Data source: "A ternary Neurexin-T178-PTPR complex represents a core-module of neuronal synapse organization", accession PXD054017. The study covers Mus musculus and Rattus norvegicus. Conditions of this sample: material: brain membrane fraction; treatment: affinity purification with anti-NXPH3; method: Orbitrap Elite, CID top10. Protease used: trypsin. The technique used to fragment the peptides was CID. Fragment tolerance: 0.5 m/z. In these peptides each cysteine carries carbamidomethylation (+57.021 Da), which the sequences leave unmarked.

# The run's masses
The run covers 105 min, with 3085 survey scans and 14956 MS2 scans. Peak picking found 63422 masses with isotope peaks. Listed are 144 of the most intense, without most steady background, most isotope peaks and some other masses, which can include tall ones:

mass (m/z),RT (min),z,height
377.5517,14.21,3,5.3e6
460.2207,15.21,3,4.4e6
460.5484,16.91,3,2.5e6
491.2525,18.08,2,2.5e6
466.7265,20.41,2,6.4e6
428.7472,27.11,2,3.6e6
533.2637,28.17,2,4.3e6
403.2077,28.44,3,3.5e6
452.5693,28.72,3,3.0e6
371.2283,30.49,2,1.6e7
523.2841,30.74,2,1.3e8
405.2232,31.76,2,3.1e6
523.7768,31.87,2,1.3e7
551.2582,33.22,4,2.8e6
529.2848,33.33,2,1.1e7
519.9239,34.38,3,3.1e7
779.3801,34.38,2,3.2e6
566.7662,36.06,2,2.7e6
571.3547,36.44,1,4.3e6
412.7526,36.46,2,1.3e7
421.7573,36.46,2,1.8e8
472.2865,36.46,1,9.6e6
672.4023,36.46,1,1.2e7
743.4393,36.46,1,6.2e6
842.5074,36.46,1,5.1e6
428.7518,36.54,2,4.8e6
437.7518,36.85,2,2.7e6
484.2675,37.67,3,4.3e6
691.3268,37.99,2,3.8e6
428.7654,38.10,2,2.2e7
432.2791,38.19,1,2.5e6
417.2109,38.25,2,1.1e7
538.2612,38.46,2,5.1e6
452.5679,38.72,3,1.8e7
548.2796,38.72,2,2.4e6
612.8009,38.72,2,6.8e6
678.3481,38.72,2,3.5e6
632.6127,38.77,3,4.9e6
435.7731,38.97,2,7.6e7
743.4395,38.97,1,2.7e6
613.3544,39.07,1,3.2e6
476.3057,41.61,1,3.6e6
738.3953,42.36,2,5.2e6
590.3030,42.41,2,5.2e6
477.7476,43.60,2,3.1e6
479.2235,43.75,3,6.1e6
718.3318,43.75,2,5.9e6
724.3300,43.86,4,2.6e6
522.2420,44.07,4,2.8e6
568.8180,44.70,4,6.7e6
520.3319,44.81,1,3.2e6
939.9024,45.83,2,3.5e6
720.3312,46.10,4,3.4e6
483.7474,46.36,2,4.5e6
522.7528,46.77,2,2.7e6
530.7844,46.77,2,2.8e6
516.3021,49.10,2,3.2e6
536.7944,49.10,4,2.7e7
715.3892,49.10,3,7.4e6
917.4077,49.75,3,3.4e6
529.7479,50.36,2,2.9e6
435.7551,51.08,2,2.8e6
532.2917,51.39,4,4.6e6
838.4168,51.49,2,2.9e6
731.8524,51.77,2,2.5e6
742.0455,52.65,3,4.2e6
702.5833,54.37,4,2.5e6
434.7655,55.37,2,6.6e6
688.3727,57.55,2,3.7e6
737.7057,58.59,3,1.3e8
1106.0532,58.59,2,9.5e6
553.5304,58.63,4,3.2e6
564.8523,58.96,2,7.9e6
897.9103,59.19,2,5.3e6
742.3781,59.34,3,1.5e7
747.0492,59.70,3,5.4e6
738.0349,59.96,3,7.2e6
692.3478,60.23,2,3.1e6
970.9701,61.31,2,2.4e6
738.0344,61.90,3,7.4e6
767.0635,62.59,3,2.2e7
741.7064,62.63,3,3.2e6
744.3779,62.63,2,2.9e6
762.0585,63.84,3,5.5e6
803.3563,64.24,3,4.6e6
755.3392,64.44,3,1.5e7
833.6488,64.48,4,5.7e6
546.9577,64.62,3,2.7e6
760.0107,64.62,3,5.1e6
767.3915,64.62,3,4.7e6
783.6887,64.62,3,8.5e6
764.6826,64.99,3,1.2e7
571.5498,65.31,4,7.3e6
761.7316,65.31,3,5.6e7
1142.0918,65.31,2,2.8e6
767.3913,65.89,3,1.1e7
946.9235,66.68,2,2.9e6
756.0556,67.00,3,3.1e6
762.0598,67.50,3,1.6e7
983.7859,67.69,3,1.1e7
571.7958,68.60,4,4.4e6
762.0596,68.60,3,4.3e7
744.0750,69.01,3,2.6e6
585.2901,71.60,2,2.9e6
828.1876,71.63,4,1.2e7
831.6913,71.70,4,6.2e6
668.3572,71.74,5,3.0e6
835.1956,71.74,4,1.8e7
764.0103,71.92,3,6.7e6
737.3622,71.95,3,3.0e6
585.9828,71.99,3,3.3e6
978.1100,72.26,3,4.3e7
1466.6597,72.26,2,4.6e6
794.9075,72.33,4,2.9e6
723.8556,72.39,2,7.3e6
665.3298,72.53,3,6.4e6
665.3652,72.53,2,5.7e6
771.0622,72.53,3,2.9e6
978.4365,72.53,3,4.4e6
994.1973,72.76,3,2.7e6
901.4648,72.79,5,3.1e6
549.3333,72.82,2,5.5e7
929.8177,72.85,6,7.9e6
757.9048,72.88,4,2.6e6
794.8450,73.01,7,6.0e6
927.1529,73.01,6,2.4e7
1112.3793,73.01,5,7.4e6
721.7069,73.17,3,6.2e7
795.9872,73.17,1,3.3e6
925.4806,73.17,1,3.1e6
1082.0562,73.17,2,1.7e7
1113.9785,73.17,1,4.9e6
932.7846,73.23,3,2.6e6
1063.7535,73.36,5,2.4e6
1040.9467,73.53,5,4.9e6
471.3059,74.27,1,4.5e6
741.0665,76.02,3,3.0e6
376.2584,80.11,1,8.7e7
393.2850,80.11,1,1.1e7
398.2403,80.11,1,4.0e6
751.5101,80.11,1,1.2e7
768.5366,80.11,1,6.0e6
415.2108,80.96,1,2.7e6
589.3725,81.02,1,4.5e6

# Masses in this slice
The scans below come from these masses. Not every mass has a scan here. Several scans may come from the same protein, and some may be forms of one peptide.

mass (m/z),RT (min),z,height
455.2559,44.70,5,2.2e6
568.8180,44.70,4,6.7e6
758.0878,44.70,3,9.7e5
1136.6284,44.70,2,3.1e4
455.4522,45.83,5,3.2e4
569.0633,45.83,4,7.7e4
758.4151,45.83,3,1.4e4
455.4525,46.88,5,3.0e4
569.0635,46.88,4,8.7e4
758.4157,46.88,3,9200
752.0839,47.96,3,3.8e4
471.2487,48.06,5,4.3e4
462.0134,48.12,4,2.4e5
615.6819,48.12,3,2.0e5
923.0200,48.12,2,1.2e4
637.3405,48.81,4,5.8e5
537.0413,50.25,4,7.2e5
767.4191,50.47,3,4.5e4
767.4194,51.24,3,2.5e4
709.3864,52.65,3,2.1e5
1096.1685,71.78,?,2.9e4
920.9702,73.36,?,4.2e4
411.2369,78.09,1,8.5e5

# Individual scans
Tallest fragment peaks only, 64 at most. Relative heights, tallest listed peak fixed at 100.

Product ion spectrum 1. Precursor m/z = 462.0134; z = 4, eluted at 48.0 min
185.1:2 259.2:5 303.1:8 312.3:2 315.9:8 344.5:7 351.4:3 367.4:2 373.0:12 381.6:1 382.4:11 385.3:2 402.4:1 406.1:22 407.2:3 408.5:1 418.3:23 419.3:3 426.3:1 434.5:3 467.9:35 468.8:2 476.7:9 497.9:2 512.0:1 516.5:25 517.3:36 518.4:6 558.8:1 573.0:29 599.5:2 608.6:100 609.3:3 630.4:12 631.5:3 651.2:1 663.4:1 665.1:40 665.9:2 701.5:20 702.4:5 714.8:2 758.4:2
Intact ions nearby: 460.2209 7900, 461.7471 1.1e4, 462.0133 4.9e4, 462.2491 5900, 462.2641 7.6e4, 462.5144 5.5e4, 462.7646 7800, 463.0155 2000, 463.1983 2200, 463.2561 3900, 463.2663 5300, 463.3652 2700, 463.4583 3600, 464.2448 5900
Proposed peptide: KVAAGHELQPLAIVDQR [99%]
Source protein: Gap junction alpha-1 protein (Gja1, P23242)
Fragment ions: 608.6 [b12++], 665.1 [b13++], 517.3 [y4], 467.9 [b9++], 573.0 [b11++], 516.5 [b10++], 418.3 [y3], 406.1 [b12+++], 701.5 [y6], 630.4 [y5], 382.4 [b11+++], 476.7 [b14+++], 315.9 [y5++], 303.1 [y2], 518.4 [y4 isotope], 702.4 [y6 isotope], 259.2 [y4++], 419.3 [y3 isotope], 351.4 [y6++], 631.5 [y5 isotope]

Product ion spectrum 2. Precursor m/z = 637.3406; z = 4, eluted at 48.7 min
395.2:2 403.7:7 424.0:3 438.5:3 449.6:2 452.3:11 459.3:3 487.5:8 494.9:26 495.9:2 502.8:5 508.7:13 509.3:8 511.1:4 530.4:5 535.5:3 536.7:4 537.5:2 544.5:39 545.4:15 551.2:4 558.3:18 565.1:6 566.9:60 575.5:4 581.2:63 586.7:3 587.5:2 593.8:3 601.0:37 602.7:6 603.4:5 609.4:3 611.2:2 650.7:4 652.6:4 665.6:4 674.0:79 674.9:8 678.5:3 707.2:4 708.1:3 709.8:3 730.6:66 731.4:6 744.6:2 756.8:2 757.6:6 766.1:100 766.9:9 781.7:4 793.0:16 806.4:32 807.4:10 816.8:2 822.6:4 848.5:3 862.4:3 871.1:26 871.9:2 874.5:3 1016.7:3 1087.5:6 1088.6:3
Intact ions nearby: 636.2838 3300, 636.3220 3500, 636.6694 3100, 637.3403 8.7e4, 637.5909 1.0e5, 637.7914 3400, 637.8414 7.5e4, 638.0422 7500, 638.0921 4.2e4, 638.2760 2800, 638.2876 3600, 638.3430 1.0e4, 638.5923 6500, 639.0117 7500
Proposed peptide: VAAGHELQPLAIVDQR[+0.9840]PSSRASSR [35%] / VAAGHELQPLAIVDQRPSSR[+0.9840]ASSR [25%] / VAAGHELQPLAIVDQ[+0.9840]RPSSRASSR [20%]
Too few site-determining ions to place the modification firmly.
Source protein: Gap junction alpha-1 protein (Gja1, P23242)
Fragment ions (top candidate): 766.1 [y14++], 674.0 [y12++], 730.6 [y13++], 581.2 [y16+++], 566.9 [y10++], 544.5 [b11++], 601.0 [b12++], 806.4 [b8], 871.1 [y16++], 558.3 [y5-H2O], 793.0 [y22+++], 508.7 [b10++], 452.3 [b9++], 807.4 [b8 isotope], 565.1 [b6], 1087.5 [b11], 1088.6 [b11 isotope], 678.5 [b7], 1016.7 [b10]

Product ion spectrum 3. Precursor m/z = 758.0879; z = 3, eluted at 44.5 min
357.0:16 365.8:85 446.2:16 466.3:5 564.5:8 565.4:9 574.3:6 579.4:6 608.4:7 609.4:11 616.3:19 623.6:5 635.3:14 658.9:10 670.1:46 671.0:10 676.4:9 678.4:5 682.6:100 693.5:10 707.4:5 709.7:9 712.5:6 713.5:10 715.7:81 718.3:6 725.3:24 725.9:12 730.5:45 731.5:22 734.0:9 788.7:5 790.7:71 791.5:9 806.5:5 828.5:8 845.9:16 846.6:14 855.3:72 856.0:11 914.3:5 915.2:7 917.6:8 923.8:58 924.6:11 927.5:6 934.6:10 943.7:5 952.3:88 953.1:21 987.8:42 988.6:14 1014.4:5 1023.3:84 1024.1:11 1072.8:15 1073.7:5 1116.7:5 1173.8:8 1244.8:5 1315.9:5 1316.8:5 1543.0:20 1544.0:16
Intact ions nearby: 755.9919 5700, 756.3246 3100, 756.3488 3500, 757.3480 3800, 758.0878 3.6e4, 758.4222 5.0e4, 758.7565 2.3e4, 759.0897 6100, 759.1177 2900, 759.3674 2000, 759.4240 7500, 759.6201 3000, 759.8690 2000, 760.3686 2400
Proposed peptide: KVAAGHELQPLAIVDQRPSSR [99%]
Source protein: Gap junction alpha-1 protein (Gja1, P23242)
Fragment ions: 682.6 [y19+++], 952.3 [y17++], 365.8 [y6++], 1023.3 [y19++], 715.7 [y20+++], 855.3 [y15++], 790.7 [y14++], 923.8 [y16++], 670.1 [y12++], 730.5 [y6], 987.8 [y18++], 731.5 [y6 isotope], 1543.0 [b15], 616.3 [y16+++], 446.2 [y4], 1544.0 [b15 isotope], 1072.8 [y20++], 635.3 [y17+++], 693.5 [b7], 713.5 [y6-NH3], 658.9 [y18+++], 934.6 [b9], 676.4 [b7-NH3], 734.0 [y13++], 828.5 [y7-NH3], 917.6 [b9-NH3], 564.5 [b6], 608.4 [b12++], 712.5 [y6-H2O], 927.5 [y8-NH3], 806.5 [b8], 914.3 [b17++]

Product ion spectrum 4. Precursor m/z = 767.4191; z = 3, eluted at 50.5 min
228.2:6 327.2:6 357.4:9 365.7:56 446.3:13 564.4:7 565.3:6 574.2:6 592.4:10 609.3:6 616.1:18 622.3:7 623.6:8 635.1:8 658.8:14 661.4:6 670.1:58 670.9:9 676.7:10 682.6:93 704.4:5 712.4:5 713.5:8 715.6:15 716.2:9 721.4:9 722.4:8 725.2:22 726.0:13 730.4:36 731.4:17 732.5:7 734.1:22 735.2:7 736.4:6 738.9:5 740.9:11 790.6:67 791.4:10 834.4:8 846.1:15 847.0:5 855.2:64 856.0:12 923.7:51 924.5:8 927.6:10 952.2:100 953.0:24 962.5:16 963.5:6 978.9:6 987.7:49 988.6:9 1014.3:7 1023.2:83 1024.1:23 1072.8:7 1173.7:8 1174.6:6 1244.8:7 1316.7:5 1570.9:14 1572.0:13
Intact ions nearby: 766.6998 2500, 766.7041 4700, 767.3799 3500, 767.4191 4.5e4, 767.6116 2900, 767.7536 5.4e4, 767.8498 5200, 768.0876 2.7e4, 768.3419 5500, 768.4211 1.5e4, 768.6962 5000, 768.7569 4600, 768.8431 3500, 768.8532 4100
Compared with scan 3, the neutral mass is about 27.99 Da heavier. The peaks in common include scan 3's y17++, y17+++, y18++, y18+++, y19++, y19+++, y20++ and y20+++. Moved by the same mass, divided by the ion's charge: scan 3's b6 to 592.4, b7 to 721.4, b8 to 834.4, b9 to 962.5, b12++ to 622.3.
Proposed peptide: K[+27.9949]VAAGHELQPLAIVDQRPSSR [55%] / [+27.9949]-KVAAGHELQPLAIVDQRPSSR [30%]
Too few site-determining ions to place the modification firmly.
Source protein: Gap junction alpha-1 protein (Gja1, P23242)
Fragment ions (top candidate): 952.2 [y17++], 682.6 [y19+++], 1023.2 [y19++], 790.6 [y14++], 855.2 [y15++], 670.1 [y12++], 365.7 [y6++], 923.7 [y16++], 987.7 [y18++], 730.4 [y6], 734.1 [y13++], 725.2 [y13-H2O++], 616.1 [y16+++], 731.4 [y6 isotope], 962.5 [b9], 715.6 [y20+++], 846.1 [y15-H2O++], 658.8 [y18+++], 1570.9 [b15], 1572.0 [b15 isotope], 446.3 [y4], 592.4 [b6], 927.6 [y8-NH3 or b17++], 721.4 [b7], 713.5 [y6-NH3], 635.1 [y17+++], 834.4 [b8], 1072.8 [y20++], 1014.3 [y19-H2O++], 622.3 [b12++], 574.2 [b6-H2O], 327.2 [b3], 963.5 [b9 isotope], 704.4 [b7-NH3], 712.4 [y6-H2O]

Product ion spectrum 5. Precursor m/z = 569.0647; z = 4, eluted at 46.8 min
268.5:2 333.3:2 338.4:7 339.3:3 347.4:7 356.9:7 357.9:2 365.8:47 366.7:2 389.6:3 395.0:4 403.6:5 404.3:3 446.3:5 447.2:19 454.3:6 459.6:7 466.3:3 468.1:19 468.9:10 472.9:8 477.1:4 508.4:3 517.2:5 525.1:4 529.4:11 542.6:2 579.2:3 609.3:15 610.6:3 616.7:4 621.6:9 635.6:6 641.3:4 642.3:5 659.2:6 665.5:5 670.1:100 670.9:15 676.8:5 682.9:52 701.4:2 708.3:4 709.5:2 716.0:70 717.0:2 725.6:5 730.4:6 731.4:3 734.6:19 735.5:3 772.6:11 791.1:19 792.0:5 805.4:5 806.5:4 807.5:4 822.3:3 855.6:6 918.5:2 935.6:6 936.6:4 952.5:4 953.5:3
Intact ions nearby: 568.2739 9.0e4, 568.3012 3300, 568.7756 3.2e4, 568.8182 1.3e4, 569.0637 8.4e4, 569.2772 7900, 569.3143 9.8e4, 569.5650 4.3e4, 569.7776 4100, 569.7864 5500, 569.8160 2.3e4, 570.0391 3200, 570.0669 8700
Compared with scan 3, the neutral mass is about 0.99 Da heavier. Recurring here: scan 3's y4, y6, y6++, y12++, y14++, y15++, y19+++ and y20+++.
Proposed peptide: KVAAGHELQ[+0.9840]PLAIVDQRPSSR [98%]
Source protein: Gap junction alpha-1 protein (Gja1, P23242)
Fragment ions: 670.1 [y12++], 716.0 [y20+++], 682.9 [y19+++], 365.8 [y6++], 734.6 [y13++], 468.1 [b9++], 447.2 [y12+++], 791.1 [y14++], 609.3 [b12++], 529.4 [y9++], 772.6 [b15++], 621.6 [y11++], 855.6 [y15++], 935.6 [b9], 730.4 [y6], 446.3 [y4], 936.6 [b9 isotope], 731.4 [y6 isotope]

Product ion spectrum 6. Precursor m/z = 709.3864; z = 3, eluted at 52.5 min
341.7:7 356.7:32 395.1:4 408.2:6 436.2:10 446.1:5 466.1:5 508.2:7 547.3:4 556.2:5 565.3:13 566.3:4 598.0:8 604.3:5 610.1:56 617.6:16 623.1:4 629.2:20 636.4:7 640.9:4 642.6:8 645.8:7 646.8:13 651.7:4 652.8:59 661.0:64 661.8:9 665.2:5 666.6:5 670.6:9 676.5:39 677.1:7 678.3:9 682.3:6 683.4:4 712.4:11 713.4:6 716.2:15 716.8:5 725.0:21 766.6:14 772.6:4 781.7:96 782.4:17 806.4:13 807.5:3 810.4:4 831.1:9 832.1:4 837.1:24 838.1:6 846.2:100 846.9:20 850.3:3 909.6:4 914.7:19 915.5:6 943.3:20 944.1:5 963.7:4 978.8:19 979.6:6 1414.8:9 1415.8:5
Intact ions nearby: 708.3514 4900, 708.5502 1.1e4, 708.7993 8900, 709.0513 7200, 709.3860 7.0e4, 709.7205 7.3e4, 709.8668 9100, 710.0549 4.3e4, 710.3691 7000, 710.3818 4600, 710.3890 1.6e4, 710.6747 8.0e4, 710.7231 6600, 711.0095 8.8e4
Proposed peptide: VAAGHELQPLAIVDQRPS[-18.0106]SR [35%] / VAAGHELQPLAIVDQRPSS[-18.0106]R [35%] / VAAGHELQPLAIVD[-18.0106]QRPSSR [10%]
Too few site-determining ions to place the modification firmly.
Source protein: Gap junction alpha-1 protein (Gja1, P23242)
Fragment ions (top candidate): 846.2 [y15++], 781.7 [y14++], 661.0 [y12++], 652.8 [y18+++], 610.1 [y16+++], 676.5 [y19+++], 356.7 [y6++], 837.1 [y15-H2O++], 725.0 [y13++], 629.2 [y17+++], 943.3 [y17++], 978.8 [y18++], 914.7 [y16++], 565.3 [b6], 806.4 [b8], 712.4 [y6], 436.2 [b5], 678.3 [b7], 1414.8 [b14], 713.4 [y6 isotope], 1415.8 [b14 isotope], 810.4 [y7-NH3], 807.5 [b8 isotope]

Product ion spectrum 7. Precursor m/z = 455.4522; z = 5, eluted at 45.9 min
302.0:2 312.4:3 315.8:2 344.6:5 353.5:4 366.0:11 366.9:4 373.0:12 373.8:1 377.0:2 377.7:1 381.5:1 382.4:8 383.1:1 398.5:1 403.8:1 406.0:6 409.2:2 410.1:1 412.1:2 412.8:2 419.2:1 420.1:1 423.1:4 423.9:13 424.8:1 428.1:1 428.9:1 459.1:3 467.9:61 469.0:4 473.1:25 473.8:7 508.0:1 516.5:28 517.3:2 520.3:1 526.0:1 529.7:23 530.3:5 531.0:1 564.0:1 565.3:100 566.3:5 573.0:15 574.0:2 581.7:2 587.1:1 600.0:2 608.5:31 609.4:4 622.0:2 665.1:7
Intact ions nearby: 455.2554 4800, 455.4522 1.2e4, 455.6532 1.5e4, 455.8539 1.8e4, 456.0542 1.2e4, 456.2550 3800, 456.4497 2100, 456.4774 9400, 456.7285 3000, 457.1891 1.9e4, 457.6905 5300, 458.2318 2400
Same neutral mass as scan 5, at another charge. A modification may sit on another residue here, which would move the fragments between the two sites. Recurring here: scan 5's b9++, y6++, y9++ and y11++.
Proposed peptide: KVAAGHELQPLAIVDQ[+0.9840]RPSSR [85%]
Source protein: Gap junction alpha-1 protein (Gja1, P23242)
Fragment ions: 565.3 [y10++], 467.9 [b9++], 608.5 [b12++], 516.5 [b10++], 473.1 [y8++], 529.7 [y9++], 573.0 [b11++], 423.9 [y7++], 366.0 [y6++], 382.4 [b11+++], 622.0 [y11++]

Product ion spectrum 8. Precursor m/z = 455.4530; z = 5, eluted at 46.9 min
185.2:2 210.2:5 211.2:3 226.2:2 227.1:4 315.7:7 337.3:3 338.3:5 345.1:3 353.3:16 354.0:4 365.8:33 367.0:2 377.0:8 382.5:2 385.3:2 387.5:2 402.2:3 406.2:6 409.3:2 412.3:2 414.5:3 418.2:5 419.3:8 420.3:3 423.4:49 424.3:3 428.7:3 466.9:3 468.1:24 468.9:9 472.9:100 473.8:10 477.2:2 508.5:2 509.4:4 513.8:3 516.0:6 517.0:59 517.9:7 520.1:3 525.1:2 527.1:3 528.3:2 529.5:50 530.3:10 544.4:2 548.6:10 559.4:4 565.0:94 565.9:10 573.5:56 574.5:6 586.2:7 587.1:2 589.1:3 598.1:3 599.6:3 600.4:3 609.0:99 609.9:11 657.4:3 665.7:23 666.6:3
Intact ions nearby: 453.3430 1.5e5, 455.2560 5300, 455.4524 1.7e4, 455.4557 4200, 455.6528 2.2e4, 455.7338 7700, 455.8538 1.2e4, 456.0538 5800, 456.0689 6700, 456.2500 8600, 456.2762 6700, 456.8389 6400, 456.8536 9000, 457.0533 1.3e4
Same neutral mass as scan 5, in a different charge state and at about the same time. Recurring here: scan 5's b9++, b12++, y6++ and y9++.
Proposed peptide: KVAAGHELQ[+0.9840]PLAIVDQRPSSR [80%]
Source protein: Gap junction alpha-1 protein (Gja1, P23242), if the peptide is right
Fragment ions: 472.9 [y8++], 609.0 [b12++], 565.0 [y10++], 517.0 [b10++], 573.5 [b11++], 529.5 [y9++], 423.4 [y7++], 365.8 [y6++], 468.1 [b9++], 665.7 [b13++], 353.3 [b4-NH3]

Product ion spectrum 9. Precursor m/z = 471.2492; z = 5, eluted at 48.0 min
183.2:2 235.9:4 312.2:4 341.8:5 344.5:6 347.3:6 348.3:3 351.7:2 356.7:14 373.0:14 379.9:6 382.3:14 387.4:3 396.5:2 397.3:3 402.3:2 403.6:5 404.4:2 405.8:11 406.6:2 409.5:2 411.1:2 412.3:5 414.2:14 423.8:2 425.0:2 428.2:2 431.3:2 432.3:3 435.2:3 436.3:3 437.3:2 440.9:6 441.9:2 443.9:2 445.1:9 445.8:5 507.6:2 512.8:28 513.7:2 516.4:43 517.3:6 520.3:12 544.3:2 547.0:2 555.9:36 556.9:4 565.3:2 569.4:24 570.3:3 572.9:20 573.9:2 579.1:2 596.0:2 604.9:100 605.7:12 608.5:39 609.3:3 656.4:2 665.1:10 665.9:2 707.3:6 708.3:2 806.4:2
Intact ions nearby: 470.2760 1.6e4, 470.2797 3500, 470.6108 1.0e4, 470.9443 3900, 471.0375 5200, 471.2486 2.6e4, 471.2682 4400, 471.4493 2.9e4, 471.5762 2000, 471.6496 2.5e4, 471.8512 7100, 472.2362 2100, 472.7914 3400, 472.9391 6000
Proposed peptide: KVAAGHELQPLAIVDQRPS[+79.9663]SR [45%] / KVAAGHELQPLAIVDQRPSS[+79.9663]R [45%]
Too few site-determining ions to place the modification firmly.
Source protein: Gap junction alpha-1 protein (Gja1, P23242)
Fragment ions (top candidate): 604.9 [y10++], 516.4 [b10++ or y13+++], 608.5 [b12++], 555.9 [y10-H3PO4++], 512.8 [y8++], 569.4 [y9++], 572.9 [b11++], 382.3 [b11+++], 356.7 [y6-H3PO4++], 414.2 [y7-H3PO4++], 520.3 [y9-H3PO4++], 405.8 [y6++], 665.1 [b13++], 411.1 [y3-H2O], 428.2 [y4-H3PO4]

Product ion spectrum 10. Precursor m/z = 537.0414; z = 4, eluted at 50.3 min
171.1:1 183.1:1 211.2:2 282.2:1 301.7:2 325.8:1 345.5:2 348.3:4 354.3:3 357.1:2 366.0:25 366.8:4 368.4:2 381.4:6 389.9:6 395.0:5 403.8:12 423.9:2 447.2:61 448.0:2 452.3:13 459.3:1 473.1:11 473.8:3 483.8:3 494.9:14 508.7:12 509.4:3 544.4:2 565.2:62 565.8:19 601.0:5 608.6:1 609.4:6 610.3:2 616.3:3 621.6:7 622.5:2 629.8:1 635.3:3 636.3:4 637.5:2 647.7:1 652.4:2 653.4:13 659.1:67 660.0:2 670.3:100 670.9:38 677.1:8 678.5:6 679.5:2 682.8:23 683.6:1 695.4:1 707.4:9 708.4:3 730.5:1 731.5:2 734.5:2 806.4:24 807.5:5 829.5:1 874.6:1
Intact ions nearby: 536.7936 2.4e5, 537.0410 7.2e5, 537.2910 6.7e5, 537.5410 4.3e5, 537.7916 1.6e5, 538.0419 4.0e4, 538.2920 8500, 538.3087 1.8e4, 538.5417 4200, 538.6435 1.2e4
Against scan 7, the neutral mass is about 128.09 Da lighter. Recurring here: scan 7's y7++ and y8++. Shifted by that mass, divided by the ion's charge: scan 7's b9++ to 403.8 (b8++ here), b10++ to 452.3 (b9++ here), b11++ to 508.7 (b10++ here), y6++ to 301.7 (y5++ here).
Proposed peptide: VAAGHELQPLAIVDQ[+0.9840]RPSSR [70%] / VAAGHELQPLAIVDQR[+0.9840]PSSR [10%] / VAAGHELQPLAIVDQRPSSR[+0.9840] [5%]
Too few site-determining ions to place the modification firmly.
Source protein: Gap junction alpha-1 protein (Gja1, P23242)
Fragment ions (top candidate): 670.3 [y12++], 659.1 [y18+++], 565.2 [b6 or y10++], 447.2 [y12+++], 806.4 [b8], 682.8 [y19+++], 653.4 [y18-H2O+++ or y18-NH3+++], 452.3 [b9++], 403.8 [b8++], 508.7 [b10++], 473.1 [y8++], 678.5 [b7], 807.5 [b8 isotope], 601.0 [b12++], 423.9 [y7++], 301.7 [y5++], 679.5 [b7 isotope]

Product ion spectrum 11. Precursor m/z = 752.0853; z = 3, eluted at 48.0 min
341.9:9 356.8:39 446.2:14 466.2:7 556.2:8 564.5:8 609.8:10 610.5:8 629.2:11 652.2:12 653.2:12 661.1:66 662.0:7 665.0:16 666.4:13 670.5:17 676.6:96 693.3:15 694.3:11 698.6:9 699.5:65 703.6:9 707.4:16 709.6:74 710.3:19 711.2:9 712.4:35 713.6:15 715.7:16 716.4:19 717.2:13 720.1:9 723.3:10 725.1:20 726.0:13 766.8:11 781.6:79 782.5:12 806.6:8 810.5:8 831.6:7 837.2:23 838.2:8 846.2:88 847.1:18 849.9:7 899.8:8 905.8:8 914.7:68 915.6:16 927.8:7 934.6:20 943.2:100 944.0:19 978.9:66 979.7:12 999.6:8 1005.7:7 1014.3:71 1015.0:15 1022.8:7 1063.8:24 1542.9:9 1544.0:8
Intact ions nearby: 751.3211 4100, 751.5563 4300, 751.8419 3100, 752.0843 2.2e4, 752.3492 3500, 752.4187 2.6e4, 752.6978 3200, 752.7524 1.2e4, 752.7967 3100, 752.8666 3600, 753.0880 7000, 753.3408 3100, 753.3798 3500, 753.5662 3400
Proposed peptide: KVAAGHELQPLAIVDQRPSS[-18.0106]R [35%] / KVAAGHELQPLAIVDQRPS[-18.0106]SR [25%] / KVAAGHELQPLAIVD[-18.0106]QRPSSR [20%]
Too few site-determining ions to place the modification firmly.
Source protein: Gap junction alpha-1 protein (Gja1, P23242), if the peptide is right
Fragment ions (top candidate): 943.2 [y17++], 676.6 [y19+++], 846.2 [y15++], 781.6 [y14++], 709.6 [y20+++], 1014.3 [y19++], 914.7 [y16++], 661.1 [y12++], 978.9 [y18++], 356.8 [y6++], 712.4 [y6], 1063.8 [y20++], 837.2 [y15-H2O++], 725.1 [y13++], 934.6 [b9], 665.0 [b13++], 693.3 [b7], 713.6 [y6 isotope], 629.2 [y17+++], 1542.9 [b15], 1544.0 [b15 isotope], 556.2 [y10++], 806.6 [b8], 810.5 [y7-NH3]

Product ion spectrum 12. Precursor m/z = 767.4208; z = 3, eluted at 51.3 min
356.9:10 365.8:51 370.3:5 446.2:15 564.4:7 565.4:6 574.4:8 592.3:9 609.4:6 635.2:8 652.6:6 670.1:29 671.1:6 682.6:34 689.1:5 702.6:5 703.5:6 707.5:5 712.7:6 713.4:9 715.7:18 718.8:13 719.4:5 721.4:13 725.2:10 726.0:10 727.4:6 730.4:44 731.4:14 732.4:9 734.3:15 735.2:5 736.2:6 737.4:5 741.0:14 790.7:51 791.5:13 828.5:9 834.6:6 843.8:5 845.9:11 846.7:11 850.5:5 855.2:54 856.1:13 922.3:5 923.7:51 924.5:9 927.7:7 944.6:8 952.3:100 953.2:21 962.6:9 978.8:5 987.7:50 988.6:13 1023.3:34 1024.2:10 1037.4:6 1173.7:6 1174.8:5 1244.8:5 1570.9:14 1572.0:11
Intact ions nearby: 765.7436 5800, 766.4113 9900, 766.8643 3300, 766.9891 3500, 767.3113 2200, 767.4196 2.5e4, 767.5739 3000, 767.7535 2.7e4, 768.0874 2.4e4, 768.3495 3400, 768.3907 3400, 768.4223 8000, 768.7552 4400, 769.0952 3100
Relative to scan 3, this peptide measures about 28.00 Da heavier. Shared peaks include that scan's y15++, y16++, y17++, y17+++, y18++, y19++, y19+++ and y20+++. Moved by the same mass: that scan's b6 to 592.3, b7 to 721.4, b8 to 834.6, b9 to 962.6, b15 to 1570.9.
Proposed peptide: K[+27.9949]VAAGHELQPLAIVDQRPSSR [60%] / [+27.9949]-KVAAGHELQPLAIVDQRPSSR [30%]
Too few site-determining ions to place the modification firmly.
Source protein: Gap junction alpha-1 protein (Gja1, P23242)
Fragment ions (top candidate): 952.3 [y17++], 855.2 [y15++], 790.7 [y14++], 923.7 [y16++], 365.8 [y6++], 987.7 [y18++], 730.4 [y6], 1023.3 [y19++], 682.6 [y19+++], 670.1 [y12++ or b13-H2O++], 715.7 [y20+++], 734.3 [y13++], 446.2 [y4], 731.4 [y6 isotope], 1570.9 [b15], 721.4 [b7], 1572.0 [b15 isotope], 725.2 [y13-H2O++], 592.3 [b6], 713.4 [y6-NH3], 962.6 [b9], 828.5 [y7-NH3], 944.6 [y8], 574.4 [b6-H2O], 635.2 [y17+++], 834.6 [b8], 703.5 [b7-H2O], 719.4 [b14-H2O++], 850.5 [b16++], 370.3 [a4], 978.8 [y18-H2O++]

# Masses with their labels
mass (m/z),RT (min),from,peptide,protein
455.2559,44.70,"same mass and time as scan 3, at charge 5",KVAAGHELQPLAIVDQRPSSR,Gja1
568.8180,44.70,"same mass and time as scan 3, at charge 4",KVAAGHELQPLAIVDQRPSSR,Gja1
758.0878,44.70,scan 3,KVAAGHELQPLAIVDQRPSSR,Gja1
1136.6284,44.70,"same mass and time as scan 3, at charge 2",KVAAGHELQPLAIVDQRPSSR,Gja1
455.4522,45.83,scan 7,KVAAGHELQPLAIVDQ[+0.9840]RPSSR,Gja1
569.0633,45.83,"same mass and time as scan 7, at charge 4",KVAAGHELQPLAIVDQ[+0.9840]RPSSR,Gja1
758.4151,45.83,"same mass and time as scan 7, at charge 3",KVAAGHELQPLAIVDQ[+0.9840]RPSSR,Gja1
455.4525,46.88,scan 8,KVAAGHELQ[+0.9840]PLAIVDQRPSSR (uncertain),"Gja1, if the peptide is right"
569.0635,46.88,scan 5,KVAAGHELQ[+0.9840]PLAIVDQRPSSR,Gja1
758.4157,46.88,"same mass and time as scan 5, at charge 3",KVAAGHELQ[+0.9840]PLAIVDQRPSSR,Gja1
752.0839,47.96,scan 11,KVAAGHELQPLAIVDQRPSS[-18.0106]R (only a guess),"Gja1, if the peptide is right"
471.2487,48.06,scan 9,KVAAGHELQPLAIVDQRPS[+79.9663]SR (site uncertain),Gja1
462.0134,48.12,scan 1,KVAAGHELQPLAIVDQR,Gja1
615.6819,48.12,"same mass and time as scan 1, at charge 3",KVAAGHELQPLAIVDQR,Gja1
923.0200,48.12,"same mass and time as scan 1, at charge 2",KVAAGHELQPLAIVDQR,Gja1
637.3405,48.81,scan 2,VAAGHELQPLAIVDQR[+0.9840]PSSRASSR (site uncertain),Gja1
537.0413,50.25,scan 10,VAAGHELQPLAIVDQ[+0.9840]RPSSR (site uncertain),Gja1
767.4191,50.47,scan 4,K[+27.9949]VAAGHELQPLAIVDQRPSSR (site uncertain),Gja1
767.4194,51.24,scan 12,K[+27.9949]VAAGHELQPLAIVDQRPSSR (site uncertain),Gja1
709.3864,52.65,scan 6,VAAGHELQPLAIVDQRPS[-18.0106]SR (site uncertain),Gja1
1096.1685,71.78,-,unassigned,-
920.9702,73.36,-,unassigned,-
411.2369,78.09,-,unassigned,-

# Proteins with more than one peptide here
- Scans 1, 2, 3, 4, 5, 6, 7, 9, 10 and 12: 4 peptides of Gap junction alpha-1 protein (Gja1, P23242). These scans cover residues 346-370 of its 382 residues. Scans 8 and 11 may belong here too.